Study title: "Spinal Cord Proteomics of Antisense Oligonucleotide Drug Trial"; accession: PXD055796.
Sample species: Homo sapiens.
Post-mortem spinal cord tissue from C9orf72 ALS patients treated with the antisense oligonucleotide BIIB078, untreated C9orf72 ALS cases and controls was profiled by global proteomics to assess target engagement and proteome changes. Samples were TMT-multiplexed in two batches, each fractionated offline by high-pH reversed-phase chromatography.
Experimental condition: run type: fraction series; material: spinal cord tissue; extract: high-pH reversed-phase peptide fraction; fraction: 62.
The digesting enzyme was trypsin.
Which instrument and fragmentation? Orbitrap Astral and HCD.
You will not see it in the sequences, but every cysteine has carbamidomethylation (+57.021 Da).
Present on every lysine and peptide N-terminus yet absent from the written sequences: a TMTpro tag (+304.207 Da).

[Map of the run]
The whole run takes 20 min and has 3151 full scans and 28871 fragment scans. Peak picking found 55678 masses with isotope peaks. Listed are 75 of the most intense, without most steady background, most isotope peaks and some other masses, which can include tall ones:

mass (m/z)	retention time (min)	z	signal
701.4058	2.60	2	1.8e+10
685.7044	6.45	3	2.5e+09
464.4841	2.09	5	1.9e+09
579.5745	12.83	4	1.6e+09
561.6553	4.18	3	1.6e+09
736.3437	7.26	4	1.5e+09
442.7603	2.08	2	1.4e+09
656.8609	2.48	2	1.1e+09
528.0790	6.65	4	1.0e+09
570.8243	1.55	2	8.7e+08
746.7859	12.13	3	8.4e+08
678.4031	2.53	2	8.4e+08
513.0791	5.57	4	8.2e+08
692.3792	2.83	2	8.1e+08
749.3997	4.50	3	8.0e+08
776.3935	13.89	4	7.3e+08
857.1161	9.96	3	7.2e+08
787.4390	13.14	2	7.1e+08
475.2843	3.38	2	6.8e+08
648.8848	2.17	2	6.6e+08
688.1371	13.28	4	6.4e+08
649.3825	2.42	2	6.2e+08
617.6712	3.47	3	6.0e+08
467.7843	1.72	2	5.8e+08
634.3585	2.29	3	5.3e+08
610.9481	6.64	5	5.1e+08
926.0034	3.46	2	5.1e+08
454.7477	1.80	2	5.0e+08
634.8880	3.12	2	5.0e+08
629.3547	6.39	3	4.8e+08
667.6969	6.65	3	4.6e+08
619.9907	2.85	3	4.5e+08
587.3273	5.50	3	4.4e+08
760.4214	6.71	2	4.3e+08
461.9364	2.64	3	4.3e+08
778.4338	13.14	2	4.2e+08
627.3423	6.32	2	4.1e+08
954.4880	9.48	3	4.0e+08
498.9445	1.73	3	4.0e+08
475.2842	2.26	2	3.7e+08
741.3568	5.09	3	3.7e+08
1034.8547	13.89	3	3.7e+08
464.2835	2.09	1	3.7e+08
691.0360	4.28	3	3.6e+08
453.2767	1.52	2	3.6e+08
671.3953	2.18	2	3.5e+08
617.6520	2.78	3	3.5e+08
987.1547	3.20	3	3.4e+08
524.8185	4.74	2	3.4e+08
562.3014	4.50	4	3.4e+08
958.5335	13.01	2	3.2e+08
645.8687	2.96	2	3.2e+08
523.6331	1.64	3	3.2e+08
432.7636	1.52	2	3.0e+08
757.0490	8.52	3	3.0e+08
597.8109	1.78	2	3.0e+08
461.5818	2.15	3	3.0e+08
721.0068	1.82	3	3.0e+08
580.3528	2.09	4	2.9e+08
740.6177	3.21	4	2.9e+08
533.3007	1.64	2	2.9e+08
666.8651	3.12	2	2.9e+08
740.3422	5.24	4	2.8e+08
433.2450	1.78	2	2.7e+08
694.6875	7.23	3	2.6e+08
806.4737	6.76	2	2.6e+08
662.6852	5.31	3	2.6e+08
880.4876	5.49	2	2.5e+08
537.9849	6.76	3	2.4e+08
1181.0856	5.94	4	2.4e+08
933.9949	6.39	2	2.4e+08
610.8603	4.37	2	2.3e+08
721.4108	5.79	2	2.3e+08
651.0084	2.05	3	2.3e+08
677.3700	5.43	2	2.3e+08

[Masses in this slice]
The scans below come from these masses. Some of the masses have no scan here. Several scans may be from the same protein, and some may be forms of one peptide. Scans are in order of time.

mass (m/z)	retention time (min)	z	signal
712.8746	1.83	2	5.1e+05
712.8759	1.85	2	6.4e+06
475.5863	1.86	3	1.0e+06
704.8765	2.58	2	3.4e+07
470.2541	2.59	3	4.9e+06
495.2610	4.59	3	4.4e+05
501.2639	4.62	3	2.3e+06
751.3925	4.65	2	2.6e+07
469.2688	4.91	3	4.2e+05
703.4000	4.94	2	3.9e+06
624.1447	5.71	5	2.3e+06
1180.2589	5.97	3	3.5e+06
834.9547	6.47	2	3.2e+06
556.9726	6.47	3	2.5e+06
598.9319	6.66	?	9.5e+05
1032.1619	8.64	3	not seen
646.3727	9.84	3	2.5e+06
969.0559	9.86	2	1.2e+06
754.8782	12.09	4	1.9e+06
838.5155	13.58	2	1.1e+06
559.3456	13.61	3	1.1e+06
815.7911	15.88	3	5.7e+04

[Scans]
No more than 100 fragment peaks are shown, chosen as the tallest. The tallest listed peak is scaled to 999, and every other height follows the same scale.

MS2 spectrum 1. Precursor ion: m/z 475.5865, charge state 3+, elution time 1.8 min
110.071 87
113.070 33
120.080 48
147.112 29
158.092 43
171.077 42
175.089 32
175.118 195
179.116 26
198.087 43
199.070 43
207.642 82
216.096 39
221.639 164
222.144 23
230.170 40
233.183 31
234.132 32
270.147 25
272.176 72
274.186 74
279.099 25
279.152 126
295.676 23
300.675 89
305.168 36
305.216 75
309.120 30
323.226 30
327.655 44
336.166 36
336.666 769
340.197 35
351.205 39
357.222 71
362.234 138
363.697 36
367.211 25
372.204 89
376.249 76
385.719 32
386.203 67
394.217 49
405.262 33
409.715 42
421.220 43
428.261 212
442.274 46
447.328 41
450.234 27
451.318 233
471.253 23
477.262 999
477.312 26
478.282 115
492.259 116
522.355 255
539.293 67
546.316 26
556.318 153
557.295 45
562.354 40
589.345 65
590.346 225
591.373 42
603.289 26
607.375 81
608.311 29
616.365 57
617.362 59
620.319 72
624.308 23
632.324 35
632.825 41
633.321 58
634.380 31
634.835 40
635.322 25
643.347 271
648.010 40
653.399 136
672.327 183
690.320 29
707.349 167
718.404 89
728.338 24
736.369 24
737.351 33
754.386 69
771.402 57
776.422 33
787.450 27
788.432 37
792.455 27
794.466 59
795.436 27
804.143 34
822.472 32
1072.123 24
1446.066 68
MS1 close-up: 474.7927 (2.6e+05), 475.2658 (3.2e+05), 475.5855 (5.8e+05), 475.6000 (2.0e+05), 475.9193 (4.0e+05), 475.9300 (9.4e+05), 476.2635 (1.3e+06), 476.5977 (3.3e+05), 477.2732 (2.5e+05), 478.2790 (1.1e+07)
Peak annotations: 175.118: y1 +R; 274.186: y2 +V; 421.220: y3 +M[Oxidation]; 492.259: y4 +A; 620.319: y5 +Q; 707.349: y6 +S; 362.234: b1 +G; 477.262: b2 +D; 590.346: b3 +L; 718.404: b4 +Q; 158.092: y1-NH3; 357.222: y3-CH4SO; 428.261: y4-CH4SO; 556.318: y5-CH4SO; 603.289: y5-NH3; 643.347: y6-CH4SO; 690.320: y6-NH3; 562.354: a3; 305.216: cleaved tag
Suggested sequence: GDLQSQAM[Oxidation]VR
Probability: 99%
Other possibilities: -
Protein: Collagen alpha-1(XIV) chain (COL14A1, Q05707)

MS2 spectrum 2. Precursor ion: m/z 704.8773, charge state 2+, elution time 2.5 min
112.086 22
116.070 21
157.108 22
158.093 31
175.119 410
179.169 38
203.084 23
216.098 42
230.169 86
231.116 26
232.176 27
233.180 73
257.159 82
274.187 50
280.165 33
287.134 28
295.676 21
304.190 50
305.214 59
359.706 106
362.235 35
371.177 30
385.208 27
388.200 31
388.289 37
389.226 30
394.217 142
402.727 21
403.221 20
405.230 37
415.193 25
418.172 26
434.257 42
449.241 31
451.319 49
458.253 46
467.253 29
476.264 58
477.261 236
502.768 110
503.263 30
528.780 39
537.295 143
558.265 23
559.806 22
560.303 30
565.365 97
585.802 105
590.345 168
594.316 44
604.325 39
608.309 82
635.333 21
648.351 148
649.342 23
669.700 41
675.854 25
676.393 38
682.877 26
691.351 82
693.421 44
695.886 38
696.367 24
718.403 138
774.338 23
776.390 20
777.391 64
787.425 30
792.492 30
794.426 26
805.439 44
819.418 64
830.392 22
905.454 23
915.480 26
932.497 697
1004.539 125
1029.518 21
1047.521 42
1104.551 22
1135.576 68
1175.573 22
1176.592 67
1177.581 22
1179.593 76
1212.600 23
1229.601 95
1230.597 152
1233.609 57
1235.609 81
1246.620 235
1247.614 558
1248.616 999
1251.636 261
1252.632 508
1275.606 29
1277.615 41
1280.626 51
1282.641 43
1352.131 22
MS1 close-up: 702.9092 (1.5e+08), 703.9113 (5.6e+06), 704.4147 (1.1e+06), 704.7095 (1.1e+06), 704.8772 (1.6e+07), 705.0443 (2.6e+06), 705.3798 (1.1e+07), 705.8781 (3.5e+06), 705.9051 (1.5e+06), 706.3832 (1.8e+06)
Compared with scan 1, this peptide measures about 16.00 Da lighter. The peaks in common include that scan's b1, b2, b3, b4, y1 and y2. Moved by the same mass: scan 1's y3 to 405.230, y4 to 476.264, y5 to 604.325, y6 to 691.351.
Peak annotations: 175.119: y1 +R; 274.187: y2 +V; 405.230: y3 +M; 476.264: y4 +A; 604.325: y5 +Q; 691.351: y6 +S; 819.418: y7 +Q; 932.497: y8 +L; 1047.521: y9 +D; 362.235: b1 +G; 477.261: b2 +D; 590.345: b3 +L; 718.403: b4 +Q; 805.439: b5 +S; 1004.539: b7 +QA; 1135.576: b8 +M; 157.108: y1-H2O; 158.093: y1-NH3; 257.159: y2-NH3; 388.200: y3-NH3; 458.253: y4-H2O; 1029.518: y9-H2O; 787.425: b5-H2O; 915.480: b6-H2O; 696.367: precursor-NH3^2; 287.134: SQA internal; 415.193: QSQA internal; 418.172: SQAM internal; 112.086: imm(R-NH3); 305.214: cleaved tag
Suggested sequence: GDLQSQAMVR
Probability: 99%
Other possibilities: -
Protein: Collagen alpha-1(XIV) chain (COL14A1, Q05707)

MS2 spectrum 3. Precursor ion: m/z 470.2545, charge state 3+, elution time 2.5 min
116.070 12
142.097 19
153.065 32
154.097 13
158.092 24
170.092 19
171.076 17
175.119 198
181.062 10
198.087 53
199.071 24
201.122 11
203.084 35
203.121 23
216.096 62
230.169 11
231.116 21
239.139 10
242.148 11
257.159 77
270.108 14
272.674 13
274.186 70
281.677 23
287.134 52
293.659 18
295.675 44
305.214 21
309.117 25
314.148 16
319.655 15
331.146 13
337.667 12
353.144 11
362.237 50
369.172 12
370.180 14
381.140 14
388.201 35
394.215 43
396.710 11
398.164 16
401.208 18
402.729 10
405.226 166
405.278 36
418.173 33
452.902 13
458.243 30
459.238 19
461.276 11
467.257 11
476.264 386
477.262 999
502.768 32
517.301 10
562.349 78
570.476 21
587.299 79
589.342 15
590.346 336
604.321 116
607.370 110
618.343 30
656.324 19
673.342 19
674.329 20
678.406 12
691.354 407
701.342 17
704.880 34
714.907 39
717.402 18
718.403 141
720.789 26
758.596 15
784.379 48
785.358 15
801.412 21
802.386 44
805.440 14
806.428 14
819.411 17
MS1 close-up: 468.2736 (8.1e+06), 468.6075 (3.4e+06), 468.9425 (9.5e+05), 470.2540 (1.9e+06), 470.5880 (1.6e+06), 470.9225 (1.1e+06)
Same neutral mass as scan 2, in a different charge state and at about the same time. Shared peaks include scan 2's b5, y1, y2, y3, y4, y5, y6 and y7.
Peak annotations: 175.119: y1 +R; 274.186: y2 +V; 405.226: y3 +M; 476.264: y4 +A; 604.321: y5 +Q; 691.354: y6 +S; 819.411: y7 +Q; 362.237: b1 +G; 477.262: b2 +D; 590.346: b3 +L; 718.403: b4 +Q; 805.440: b5 +S; 158.092: y1-NH3; 257.159: y2-NH3; 388.201: y3-NH3; 459.238: y4-NH3; 587.299: y5-NH3; 673.342: y6-H2O; 674.329: y6-NH3; 337.667: y6-NH3^2; 801.412: y7-H2O; 802.386: y7-NH3; 401.208: y7-H2O^2; 458.243: y8-NH3^2; 562.349: a3; 704.880: precursor^2; 198.087: QS-H2O internal; 203.084: AM internal; 203.121: MV-CO internal; 216.096: QS internal; 231.116: MV internal; 242.148: LQ internal; 287.134: SQA internal; 418.173: SQAM internal; 305.214: cleaved tag
Suggested sequence: GDLQSQAMVR
Probability: 99%
Other possibilities: -
Protein: Collagen alpha-1(XIV) chain (COL14A1, Q05707)

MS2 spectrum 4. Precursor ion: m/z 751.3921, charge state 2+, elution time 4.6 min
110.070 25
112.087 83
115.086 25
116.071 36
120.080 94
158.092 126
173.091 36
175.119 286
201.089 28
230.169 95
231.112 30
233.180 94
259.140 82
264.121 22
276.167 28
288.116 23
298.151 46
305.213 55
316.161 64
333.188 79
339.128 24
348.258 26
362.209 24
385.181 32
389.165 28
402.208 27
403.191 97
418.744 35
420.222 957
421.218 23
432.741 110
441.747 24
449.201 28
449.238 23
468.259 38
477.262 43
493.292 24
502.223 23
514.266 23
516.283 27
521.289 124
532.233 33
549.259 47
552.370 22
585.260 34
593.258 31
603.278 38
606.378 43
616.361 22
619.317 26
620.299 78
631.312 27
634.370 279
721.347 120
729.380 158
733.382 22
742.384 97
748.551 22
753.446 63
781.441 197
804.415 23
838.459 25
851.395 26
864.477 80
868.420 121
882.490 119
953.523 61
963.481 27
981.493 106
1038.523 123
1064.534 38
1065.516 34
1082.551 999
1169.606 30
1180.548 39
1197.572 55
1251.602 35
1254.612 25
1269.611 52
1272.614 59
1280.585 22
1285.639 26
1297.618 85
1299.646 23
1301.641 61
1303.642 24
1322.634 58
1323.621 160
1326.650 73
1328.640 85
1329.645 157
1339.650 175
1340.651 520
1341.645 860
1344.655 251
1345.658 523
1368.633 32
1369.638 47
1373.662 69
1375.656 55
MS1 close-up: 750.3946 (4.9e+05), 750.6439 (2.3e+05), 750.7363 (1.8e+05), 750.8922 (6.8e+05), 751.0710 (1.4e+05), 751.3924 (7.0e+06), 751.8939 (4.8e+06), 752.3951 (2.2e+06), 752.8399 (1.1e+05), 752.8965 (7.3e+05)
Peak annotations: 175.119: y1 +R; 276.167: y2 +T; 333.188: y3 +G; 420.222: y4 +S; 549.259: y5 +E; 620.299: y6 +A; 721.347: y7 +T; 868.420: y8 +F; 981.493: y9 +L; 521.289: b2 +DT; 634.370: b3 +L; 781.441: b4 +F; 882.490: b5 +T; 953.523: b6 +A; 1169.606: b8 +ES; 158.092: y1-NH3; 259.140: y2-NH3; 316.161: y3-NH3; 402.208: y4-H2O; 403.191: y4-NH3; 532.233: y5-NH3; 603.278: y6-NH3; 851.395: y8-NH3; 963.481: y9-H2O; 1064.534: y10-H2O; 1065.516: y10-NH3; 616.361: b3-H2O; 864.477: b5-H2O; 493.292: a2; 606.378: a3; 753.446: a4; 742.384: precursor-H2O^2; 173.091: TA internal; 288.116: AES internal; 362.209: TLF internal; 389.165: TAES internal; 449.201: FTAE internal; 112.087: imm(R-NH3); 120.080: imm(F); 305.213: cleaved tag
Suggested sequence: DTLFTAESGTR
Probability: 99%
Other possibilities: -
Protein: Collagen alpha-1(XIV) chain (COL14A1, Q05707)

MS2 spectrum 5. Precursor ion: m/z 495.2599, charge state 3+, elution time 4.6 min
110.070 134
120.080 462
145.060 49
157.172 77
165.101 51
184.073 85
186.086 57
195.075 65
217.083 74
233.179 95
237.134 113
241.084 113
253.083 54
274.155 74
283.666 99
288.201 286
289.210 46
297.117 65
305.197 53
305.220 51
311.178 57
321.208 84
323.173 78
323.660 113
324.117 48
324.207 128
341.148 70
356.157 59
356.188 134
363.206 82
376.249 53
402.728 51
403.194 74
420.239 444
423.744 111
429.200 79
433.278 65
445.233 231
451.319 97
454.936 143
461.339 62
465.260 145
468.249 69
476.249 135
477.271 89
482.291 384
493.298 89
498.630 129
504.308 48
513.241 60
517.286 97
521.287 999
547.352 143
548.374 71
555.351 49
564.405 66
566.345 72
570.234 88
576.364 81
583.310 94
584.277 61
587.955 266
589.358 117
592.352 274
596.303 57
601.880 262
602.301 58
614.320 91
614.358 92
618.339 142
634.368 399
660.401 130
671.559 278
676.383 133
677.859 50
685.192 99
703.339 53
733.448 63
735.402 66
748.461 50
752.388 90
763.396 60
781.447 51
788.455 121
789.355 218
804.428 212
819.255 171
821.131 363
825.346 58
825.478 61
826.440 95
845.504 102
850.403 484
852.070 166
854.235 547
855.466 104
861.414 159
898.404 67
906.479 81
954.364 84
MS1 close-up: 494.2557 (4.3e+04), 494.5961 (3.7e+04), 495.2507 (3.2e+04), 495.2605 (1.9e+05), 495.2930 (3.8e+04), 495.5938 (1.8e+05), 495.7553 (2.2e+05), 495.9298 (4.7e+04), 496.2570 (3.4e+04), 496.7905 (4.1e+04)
Relative to scan 4, this peptide measures about 18.01 Da lighter. The peaks in common include that scan's b2, b3 and b4. Shifted by that mass: that scan's y6 to 602.301, y7 to 703.339, y8 to 850.403.
Peak annotations: 602.301: y6; 703.339: y7 +T; 850.403: y8 +F; 420.239: b1 +D; 521.287: b2 +T; 634.368: b3 +L; 781.447: b4 +F; 403.194: y4-NH3; 513.241: y5-H2O; 584.277: y6-H2O; 493.298: a2; 120.080: imm(F)
Suggested sequence: DTLFTAE[Dehydrated]SGTR
Probability: 55%
Other possibilities: DTLFTAESGT[Dehydrated]R 20%; DTLFTAES[Dehydrated]GTR 10%
Too few site-determining ions to place the modification firmly.
Protein: Collagen alpha-1(XIV) chain (COL14A1, Q05707)

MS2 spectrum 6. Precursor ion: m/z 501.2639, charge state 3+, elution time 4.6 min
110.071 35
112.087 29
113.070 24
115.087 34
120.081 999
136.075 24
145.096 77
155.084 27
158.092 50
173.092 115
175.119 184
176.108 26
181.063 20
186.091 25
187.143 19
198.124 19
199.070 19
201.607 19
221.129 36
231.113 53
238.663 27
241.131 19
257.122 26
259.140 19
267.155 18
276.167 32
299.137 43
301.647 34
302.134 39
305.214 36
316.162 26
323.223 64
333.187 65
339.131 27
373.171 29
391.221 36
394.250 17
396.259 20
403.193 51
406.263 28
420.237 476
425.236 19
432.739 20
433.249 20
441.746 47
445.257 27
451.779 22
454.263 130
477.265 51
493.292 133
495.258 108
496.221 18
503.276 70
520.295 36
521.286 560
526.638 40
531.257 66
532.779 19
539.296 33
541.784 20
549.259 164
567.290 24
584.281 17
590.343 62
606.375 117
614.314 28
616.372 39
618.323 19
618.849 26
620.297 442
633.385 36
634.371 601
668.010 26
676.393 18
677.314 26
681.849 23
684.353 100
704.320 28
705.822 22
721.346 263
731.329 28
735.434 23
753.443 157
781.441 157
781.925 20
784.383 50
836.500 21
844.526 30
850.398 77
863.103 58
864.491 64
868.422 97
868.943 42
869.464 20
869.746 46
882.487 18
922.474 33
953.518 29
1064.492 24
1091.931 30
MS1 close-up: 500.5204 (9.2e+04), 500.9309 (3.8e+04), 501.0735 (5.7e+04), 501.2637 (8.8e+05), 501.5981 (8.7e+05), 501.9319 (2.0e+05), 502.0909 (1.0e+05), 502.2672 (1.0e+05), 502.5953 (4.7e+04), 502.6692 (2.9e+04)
The same neutral mass as scan 4, in a different charge state and at about the same time. Shared peaks include that scan's b6, y1, y2, y3, y5, y6, y7 and y8.
Peak annotations: 175.119: y1 +R; 276.167: y2 +T; 333.187: y3 +G; 549.259: y5 +ES; 620.297: y6 +A; 721.346: y7 +T; 868.422: y8 +F; 541.784: y10^2 +TL; 420.237: b1 +D; 521.286: b2 +T; 634.371: b3 +L; 781.441: b4 +F; 882.487: b5 +T; 953.518: b6 +A; 158.092: y1-NH3; 259.140: y2-NH3; 316.162: y3-NH3; 403.193: y4-NH3; 201.607: y4-H2O^2; 531.257: y5-H2O; 301.647: y6-H2O^2; 302.134: y6-NH3^2; 704.320: y7-NH3; 850.398: y8-H2O; 532.779: y10-H2O^2; 503.276: b2-H2O; 616.372: b3-H2O; 864.491: b5-H2O; 493.292: a2; 606.375: a3; 753.443: a4; 495.258: precursor-H2O^3; 145.096: TA-CO internal; 173.092: TA internal; 112.087: imm(R-NH3); 120.081: imm(F); 305.214: cleaved tag
Suggested sequence: DTLFTAESGTR
Probability: 99%
Other possibilities: -
Protein: Collagen alpha-1(XIV) chain (COL14A1, Q05707)

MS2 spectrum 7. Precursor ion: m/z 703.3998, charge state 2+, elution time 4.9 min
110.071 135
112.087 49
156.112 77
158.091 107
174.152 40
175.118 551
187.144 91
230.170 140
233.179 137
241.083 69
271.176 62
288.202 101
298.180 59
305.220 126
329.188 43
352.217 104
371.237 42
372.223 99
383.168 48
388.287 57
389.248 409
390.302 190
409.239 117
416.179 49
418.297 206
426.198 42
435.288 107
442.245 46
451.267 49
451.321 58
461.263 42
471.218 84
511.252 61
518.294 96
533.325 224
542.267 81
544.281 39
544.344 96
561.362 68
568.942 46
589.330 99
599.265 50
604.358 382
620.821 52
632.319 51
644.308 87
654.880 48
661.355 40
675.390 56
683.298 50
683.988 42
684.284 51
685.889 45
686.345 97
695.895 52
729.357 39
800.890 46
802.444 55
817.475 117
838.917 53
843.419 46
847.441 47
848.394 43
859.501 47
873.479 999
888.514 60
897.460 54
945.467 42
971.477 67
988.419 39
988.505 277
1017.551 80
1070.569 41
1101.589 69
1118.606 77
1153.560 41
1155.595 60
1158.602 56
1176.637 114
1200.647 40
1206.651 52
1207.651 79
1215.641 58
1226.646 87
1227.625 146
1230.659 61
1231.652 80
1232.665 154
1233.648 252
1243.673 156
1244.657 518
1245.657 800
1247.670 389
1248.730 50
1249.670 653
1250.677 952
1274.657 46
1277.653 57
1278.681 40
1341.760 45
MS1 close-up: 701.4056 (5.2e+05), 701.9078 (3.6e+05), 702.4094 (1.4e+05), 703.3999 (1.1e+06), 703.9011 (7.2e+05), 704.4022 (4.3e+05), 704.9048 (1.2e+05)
Peak annotations: 175.118: y1 +R; 288.202: y2 +I; 389.248: y3 +T; 518.294: y4 +E; 589.330: y5 +A; 802.444: y7 +VN; 873.479: y8 +A; 988.505: y9 +D; 418.297: b1 +I; 533.325: b2 +D; 604.358: b3 +A; 817.475: b5 +VN; 888.514: b6 +A; 1017.551: b7 +E; 1118.606: b8 +T; 158.091: y1-NH3; 271.176: y2-NH3; 371.237: y3-H2O; 372.223: y3-NH3; 686.345: y6-NH3; 971.477: y9-NH3; 1101.589: b8-NH3; 390.302: a1; 416.179: NAET internal; 112.087: imm(R-NH3)
Suggested sequence: IDAVNAETIR
Probability: 99%
Other possibilities: -
Protein: Mitochondrial-processing peptidase subunit beta (PMPCB, O75439)

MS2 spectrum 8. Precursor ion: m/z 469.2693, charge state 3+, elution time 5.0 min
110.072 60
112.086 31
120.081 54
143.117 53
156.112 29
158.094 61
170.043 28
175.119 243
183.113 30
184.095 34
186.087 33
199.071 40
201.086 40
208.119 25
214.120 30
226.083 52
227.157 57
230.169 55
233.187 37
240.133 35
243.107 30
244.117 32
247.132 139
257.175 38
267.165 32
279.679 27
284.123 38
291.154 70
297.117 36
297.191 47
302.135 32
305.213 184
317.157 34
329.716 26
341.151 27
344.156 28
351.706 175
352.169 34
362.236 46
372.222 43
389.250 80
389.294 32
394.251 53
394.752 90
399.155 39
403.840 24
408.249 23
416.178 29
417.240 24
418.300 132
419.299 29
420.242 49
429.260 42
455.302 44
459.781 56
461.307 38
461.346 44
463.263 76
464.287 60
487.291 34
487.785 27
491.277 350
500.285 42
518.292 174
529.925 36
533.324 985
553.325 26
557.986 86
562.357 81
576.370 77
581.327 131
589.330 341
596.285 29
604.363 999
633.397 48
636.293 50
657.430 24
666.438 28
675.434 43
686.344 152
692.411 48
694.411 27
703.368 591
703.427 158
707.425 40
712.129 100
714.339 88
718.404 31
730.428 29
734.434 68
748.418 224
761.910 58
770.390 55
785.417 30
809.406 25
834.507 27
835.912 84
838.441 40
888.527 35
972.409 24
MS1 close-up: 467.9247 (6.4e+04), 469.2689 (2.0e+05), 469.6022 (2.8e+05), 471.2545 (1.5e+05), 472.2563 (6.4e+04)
The same neutral mass as scan 7, at another charge and at about the same time. The peaks in common include scan 7's b1, b2, b3, y1, y3, y4 and y5.
Peak annotations: 175.119: y1 +R; 389.250: y3 +TI; 518.292: y4 +E; 589.330: y5 +A; 703.368: y6 +N; 418.300: b1 +I; 533.324: b2 +D; 604.363: b3 +A; 703.427: b4 +V; 158.094: y1-NH3; 372.222: y3-NH3; 500.285: y4-H2O; 686.344: y6-NH3; 785.417: y7-NH3; 576.370: a3; 675.434: a4; 463.263: precursor-H2O^3; 186.087: NA internal; 201.086: AE internal; 214.120: VN internal; 284.123: AET-H2O internal; 302.135: AET internal; 416.178: NAET internal; 112.086: imm(R-NH3); 305.213: cleaved tag
Suggested sequence: IDAVNAETIR
Probability: 99%
Other possibilities: -
Protein: Mitochondrial-processing peptidase subunit beta (PMPCB, O75439)

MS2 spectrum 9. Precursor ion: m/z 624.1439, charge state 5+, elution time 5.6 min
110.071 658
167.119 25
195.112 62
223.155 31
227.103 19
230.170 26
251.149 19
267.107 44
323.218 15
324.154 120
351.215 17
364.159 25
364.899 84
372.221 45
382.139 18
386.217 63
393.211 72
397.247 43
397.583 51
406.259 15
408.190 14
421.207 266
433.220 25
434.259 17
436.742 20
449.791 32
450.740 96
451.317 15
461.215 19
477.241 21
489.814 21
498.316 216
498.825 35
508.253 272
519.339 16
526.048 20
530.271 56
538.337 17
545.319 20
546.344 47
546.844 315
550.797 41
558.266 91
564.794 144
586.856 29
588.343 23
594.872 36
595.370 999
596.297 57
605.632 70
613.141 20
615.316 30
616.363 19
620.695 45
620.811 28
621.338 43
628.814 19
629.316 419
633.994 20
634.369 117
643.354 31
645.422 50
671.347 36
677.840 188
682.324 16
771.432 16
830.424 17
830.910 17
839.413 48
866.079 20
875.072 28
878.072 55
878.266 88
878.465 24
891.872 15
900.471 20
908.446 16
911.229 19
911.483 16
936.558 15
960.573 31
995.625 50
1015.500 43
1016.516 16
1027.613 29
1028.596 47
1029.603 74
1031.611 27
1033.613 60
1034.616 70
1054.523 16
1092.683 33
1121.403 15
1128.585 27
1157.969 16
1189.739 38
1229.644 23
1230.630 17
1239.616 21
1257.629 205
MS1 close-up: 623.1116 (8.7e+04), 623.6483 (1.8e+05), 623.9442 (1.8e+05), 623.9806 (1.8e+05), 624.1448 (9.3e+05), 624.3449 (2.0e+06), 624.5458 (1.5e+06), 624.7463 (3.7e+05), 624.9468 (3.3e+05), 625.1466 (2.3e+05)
Peak annotations: 451.317: y1 +K; 645.422: y3 +PP; 323.218: y3^2; 449.791: y5^2 +PR; 995.625: y6 +P; 498.316: y6^2; 1092.683: y7 +P; 546.844: y7^2; 364.899: y7^3; 1189.739: y8 +P; 595.370: y8^2; 397.247: y8^3; 588.343: y13^3; 620.695: y14^3 +P; 434.259: b1 +E; 634.369: b3 +LS; 771.432: b4 +H; 386.217: b4^2; 900.471: b5 +E; 450.740: b5^2; 1015.500: b6 +D; 508.253: b6^2; 1128.585: b7 +L; 564.794: b7^2; 1257.629: b8 +E; 629.316: b8^2; 677.840: b9^2 +P; 839.413: b12^2 +PPE; 605.632: b13^3 +H; 538.337: y7-NH3^2; 586.856: y8-NH3^2; 616.363: b3-H2O; 1239.616: b8-H2O; 406.259: a1; 519.339: a2; 167.119: PP-CO internal; 195.112: PP internal; 223.155: HI-CO internal; 227.103: EP internal; 251.149: HI internal; 267.107: HE internal; 324.154: EPP internal; 351.215: PPR internal; 364.159: PEH internal; 421.207: EPPP internal; 461.215: PPEH internal; 477.241: PEHI internal; 545.319: PPPPR internal; 558.266: PPPEH internal; 671.347: PPPEHI internal; 110.071: imm(H); 397.583: y8^3+i
Suggested sequence: ELSHEDLEPPPEHIPPPPRPPK
Probability: 99%
Other possibilities: -
Protein: Tyrosine-protein phosphatase non-receptor type 1 (PTPN1, P18031)

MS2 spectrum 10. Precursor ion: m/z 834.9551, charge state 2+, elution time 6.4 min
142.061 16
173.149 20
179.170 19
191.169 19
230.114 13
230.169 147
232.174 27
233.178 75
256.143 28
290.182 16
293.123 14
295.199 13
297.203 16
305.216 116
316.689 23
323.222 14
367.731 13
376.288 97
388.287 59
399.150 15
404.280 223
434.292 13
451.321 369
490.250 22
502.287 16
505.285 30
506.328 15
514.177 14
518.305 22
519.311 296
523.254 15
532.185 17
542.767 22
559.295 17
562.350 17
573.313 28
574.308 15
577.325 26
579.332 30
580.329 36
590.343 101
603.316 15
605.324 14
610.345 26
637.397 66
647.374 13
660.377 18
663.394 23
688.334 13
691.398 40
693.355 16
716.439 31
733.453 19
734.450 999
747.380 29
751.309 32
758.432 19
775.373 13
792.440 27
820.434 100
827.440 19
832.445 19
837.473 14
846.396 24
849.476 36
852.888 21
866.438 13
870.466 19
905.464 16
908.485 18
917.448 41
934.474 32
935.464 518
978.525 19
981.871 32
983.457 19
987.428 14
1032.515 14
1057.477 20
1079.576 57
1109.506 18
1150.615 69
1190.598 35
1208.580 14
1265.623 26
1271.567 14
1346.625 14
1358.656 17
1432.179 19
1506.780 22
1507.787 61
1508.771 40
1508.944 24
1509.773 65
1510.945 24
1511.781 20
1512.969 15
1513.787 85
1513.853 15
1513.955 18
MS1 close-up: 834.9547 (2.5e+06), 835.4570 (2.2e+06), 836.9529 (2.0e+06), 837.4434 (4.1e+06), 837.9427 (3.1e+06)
Peak annotations: 451.321: y1 +K; 637.397: y2 +W; 734.450: y3 +P; 849.476: y4 +D; 978.525: y5 +E; 1079.576: y6 +T; 1150.615: y7 +A; 1265.623: y8 +D; 404.280: b1 +V; 519.311: b2 +D; 590.343: b3 +A; 691.398: b4 +T; 820.434: b5 +E; 935.464: b6 +D; 1032.515: b7 +P; 434.292: y1-NH3; 716.439: y3-H2O; 832.445: y4-NH3; 917.448: b6-H2O; 376.288: a1; 562.350: a3; 663.394: a4; 792.440: a5; 305.216: cleaved tag
Suggested sequence: VDATEDPWK
Probability: 99%
Other possibilities: -
Protein: S-formylglutathione hydrolase (ESD, P10768)

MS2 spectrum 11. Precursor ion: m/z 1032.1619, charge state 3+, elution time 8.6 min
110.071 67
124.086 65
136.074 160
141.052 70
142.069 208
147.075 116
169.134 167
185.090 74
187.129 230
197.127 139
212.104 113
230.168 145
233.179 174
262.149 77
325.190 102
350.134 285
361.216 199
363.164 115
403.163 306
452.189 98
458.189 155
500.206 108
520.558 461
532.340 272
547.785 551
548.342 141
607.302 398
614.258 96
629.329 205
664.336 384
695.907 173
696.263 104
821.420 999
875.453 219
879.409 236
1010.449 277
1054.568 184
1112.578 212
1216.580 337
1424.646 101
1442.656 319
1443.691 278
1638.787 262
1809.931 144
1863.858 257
Peak annotations: nothing assigned
Suggested sequence: not identified

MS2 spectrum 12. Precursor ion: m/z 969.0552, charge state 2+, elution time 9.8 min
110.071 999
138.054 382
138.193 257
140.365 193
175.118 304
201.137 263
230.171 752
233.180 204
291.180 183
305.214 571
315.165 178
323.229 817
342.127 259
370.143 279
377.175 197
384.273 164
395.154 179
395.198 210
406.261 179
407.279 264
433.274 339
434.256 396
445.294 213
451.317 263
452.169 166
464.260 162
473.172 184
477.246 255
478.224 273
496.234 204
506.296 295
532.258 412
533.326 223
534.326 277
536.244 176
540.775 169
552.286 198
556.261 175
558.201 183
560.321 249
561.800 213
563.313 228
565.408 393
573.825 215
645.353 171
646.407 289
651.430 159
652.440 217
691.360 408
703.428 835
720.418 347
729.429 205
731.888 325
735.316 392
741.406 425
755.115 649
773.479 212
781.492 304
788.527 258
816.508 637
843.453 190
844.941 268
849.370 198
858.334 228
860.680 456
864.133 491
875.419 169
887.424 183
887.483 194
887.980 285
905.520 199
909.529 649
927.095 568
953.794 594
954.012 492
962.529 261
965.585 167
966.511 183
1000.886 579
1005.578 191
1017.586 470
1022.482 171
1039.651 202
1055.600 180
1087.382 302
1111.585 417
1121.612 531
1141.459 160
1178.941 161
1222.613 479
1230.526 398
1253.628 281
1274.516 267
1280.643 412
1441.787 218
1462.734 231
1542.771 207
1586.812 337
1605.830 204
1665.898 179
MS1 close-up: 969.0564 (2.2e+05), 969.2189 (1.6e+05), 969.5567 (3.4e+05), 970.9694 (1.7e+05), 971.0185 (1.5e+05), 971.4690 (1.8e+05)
Peak annotations: 451.317: y1 +K; 651.430: y3 +SI; 909.529: y5 +EE; 1121.612: y7 +PD; 434.256: b1 +E; 533.326: b2 +V; 646.407: b3 +L; 703.428: b4 +G; 816.508: b5 +L; 406.261: a1; 305.214: cleaved tag
Suggested sequence: EVLGLPDEESIK
Probability: 90%
Other possibilities: -
Protein: ABC-type organic anion transporter ABCA8 (ABCA8, O94911)

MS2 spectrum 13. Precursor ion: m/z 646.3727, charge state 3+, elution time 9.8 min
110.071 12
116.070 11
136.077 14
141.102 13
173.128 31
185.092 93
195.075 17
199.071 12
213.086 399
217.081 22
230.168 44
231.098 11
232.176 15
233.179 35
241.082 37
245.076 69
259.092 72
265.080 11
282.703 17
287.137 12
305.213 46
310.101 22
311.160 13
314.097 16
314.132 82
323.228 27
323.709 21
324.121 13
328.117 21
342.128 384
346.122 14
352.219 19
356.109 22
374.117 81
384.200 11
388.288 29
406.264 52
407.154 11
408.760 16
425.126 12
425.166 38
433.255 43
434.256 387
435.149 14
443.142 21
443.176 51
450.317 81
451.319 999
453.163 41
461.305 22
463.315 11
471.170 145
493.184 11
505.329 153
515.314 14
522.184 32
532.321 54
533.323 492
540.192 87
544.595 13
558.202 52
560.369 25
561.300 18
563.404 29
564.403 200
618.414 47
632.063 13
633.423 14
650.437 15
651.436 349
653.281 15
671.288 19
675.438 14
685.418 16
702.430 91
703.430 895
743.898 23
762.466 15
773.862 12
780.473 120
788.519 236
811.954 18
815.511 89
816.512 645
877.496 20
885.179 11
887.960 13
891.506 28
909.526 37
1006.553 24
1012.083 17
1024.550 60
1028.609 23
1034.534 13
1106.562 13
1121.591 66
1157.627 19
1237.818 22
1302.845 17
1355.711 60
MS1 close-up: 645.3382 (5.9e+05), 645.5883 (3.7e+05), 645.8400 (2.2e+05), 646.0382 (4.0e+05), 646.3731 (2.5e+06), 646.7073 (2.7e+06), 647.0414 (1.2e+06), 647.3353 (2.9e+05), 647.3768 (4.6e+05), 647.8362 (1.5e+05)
The same neutral mass as scan 12, at another charge and at about the same time. Recurring here: scan 12's b1, b2, b4, b5, y1, y3, y5 and y7.
Peak annotations: 451.319: y1 +K; 564.403: y2 +I; 282.703: y2^2; 651.436: y3 +S; 780.473: y4 +E; 909.526: y5 +E; 1024.550: y6 +D; 1121.591: y7 +P; 561.300: y7^2; 434.256: b1 +E; 533.323: b2 +V; 703.430: b4 +LG; 816.512: b5 +L; 1028.609: b7 +PD; 1157.627: b8 +E; 633.423: y3-H2O; 762.466: y4-H2O; 891.506: y5-H2O; 1006.553: y6-H2O; 515.314: b2-H2O; 685.418: b4-H2O; 1355.711: b10-H2O; 406.264: a1; 505.329: a2; 618.414: a3; 675.438: a4; 788.519: a5; 185.092: PD-CO internal; 199.071: ES-H2O internal; 213.086: PD internal; 217.081: ES internal; 231.098: EE-CO internal; 241.082: EE-H2O internal; 245.076: DE internal; 259.092: EE internal; 324.121: PDE-H2O internal; 342.128: PDE internal; 346.122: EES internal; 356.109: DEE-H2O internal; 374.117: DEE internal; 471.170: PDEE internal; 558.202: PDEES internal; 671.288: PDEESI internal; 305.213: cleaved tag
Suggested sequence: EVLGLPDEESIK
Probability: 99%
Other possibilities: -
Protein: ABC-type organic anion transporter ABCA8 (ABCA8, O94911)

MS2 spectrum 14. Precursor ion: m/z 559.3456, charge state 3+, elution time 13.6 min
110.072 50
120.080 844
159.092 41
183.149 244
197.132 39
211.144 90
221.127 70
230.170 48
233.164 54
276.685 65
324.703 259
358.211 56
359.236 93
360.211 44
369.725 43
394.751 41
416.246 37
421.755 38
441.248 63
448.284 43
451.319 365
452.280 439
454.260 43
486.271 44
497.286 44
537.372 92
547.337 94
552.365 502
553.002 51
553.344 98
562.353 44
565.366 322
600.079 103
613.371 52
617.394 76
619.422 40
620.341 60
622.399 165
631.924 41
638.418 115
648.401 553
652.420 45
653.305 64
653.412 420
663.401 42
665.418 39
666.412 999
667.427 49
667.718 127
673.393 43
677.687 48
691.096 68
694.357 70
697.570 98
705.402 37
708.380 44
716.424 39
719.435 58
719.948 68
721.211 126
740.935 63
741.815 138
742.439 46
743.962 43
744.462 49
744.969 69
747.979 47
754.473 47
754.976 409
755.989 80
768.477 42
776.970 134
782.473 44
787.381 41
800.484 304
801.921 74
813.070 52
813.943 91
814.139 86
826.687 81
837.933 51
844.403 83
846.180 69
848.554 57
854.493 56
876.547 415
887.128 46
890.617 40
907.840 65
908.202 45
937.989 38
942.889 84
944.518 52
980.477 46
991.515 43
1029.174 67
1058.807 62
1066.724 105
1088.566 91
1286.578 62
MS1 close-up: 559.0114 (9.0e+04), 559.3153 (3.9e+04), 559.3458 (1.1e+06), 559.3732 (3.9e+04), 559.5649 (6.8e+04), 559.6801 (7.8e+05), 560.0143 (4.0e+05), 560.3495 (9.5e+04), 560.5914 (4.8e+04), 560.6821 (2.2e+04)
Peak annotations: 451.319: y1 +K; 552.365: y2 +T; 276.685: y2^2; 653.412: y3 +T; 800.484: y4 +F; 452.280: b1 +F; 565.366: b2 +L; 666.412: b3 +T; 876.547: b5 +PL; 782.473: y4-H2O; 448.284: y5-H2O^2; 648.401: b3-H2O; 537.372: a2; 638.418: a3; 848.554: a5; 553.344: precursor-H2O^3; 183.149: PL-CO internal; 211.144: PL internal; 358.211: PLF internal; 120.080: imm(F)
Suggested sequence: FLTPLFTTK
Probability: 99%
Other possibilities: -
Protein: Ammonium transporter Rh type A (RHAG, Q02094)

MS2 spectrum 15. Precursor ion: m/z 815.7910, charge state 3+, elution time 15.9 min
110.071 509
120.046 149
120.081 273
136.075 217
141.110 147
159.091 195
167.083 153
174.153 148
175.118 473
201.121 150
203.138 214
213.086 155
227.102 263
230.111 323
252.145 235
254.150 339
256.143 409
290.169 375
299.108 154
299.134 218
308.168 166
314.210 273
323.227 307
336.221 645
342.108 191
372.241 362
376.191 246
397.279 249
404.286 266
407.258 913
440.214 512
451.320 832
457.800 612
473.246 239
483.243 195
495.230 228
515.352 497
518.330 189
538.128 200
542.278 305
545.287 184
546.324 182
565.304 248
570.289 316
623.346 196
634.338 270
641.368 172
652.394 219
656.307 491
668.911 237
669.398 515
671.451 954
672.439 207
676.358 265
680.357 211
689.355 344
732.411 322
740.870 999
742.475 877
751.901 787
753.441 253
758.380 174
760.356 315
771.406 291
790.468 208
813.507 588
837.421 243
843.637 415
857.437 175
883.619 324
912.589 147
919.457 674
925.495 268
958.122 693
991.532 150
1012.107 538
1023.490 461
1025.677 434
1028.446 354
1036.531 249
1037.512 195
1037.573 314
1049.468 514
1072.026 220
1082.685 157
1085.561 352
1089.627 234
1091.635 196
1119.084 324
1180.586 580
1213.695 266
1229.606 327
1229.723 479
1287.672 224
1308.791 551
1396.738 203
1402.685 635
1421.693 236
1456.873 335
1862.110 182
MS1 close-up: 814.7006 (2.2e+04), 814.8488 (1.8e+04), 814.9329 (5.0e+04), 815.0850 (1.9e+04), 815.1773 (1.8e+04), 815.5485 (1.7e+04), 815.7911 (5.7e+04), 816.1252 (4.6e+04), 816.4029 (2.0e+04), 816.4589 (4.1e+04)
Peak annotations: 175.118: y1 +R; 1036.531: y9; 515.352: b2 +PI; 671.451: b4 +GV; 742.475: b5 +A; 813.507: b6 +A; 912.589: b7 +V; 1025.677: b8 +I; 758.380: y7-NH3; 1402.685: y12-H2O; 120.081: imm(F); 159.091: imm(W)
Suggested sequence: PIGVAAVITPWNFPSAMITR
Probability: 85%
Other possibilities: -
Protein: Succinate-semialdehyde dehydrogenase, mitochondrial (ALDH5A1, P51649)

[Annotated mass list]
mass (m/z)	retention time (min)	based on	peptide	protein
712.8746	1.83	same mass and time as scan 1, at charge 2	GDLQSQAM[Oxidation]VR	COL14A1
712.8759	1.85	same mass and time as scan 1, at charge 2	GDLQSQAM[Oxidation]VR	COL14A1
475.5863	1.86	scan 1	GDLQSQAM[Oxidation]VR	COL14A1
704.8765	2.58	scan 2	GDLQSQAMVR	COL14A1
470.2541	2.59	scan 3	GDLQSQAMVR	COL14A1
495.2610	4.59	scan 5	DTLFTAE[Dehydrated]SGTR (site uncertain)	COL14A1
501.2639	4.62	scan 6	DTLFTAESGTR	COL14A1
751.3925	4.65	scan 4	DTLFTAESGTR	COL14A1
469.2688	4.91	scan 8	IDAVNAETIR	PMPCB
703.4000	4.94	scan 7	IDAVNAETIR	PMPCB
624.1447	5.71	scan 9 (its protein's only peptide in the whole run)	ELSHEDLEPPPEHIPPPPRPPK	PTPN1 (rests on one peptide)
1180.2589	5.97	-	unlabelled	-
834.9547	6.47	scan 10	VDATEDPWK	ESD
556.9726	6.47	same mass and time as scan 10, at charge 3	VDATEDPWK	ESD
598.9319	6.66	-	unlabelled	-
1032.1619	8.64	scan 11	unlabelled	-
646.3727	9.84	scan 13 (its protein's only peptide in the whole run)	EVLGLPDEESIK	ABCA8 (rests on one peptide)
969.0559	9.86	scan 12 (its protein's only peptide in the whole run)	EVLGLPDEESIK	ABCA8 (rests on one peptide)
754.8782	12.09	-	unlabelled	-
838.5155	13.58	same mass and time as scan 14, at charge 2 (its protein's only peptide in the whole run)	FLTPLFTTK	RHAG (rests on one peptide)
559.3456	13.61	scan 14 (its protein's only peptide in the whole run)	FLTPLFTTK	RHAG (rests on one peptide)
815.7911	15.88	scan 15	PIGVAAVITPWNFPSAMITR	ALDH5A1

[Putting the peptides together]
- Scans 1, 2, 3, 4, 5 and 6: 2 peptides of Collagen alpha-1(XIV) chain (COL14A1, Q05707). These scans cover residues 1121-1131 and 1608-1617 of its 1796 residues.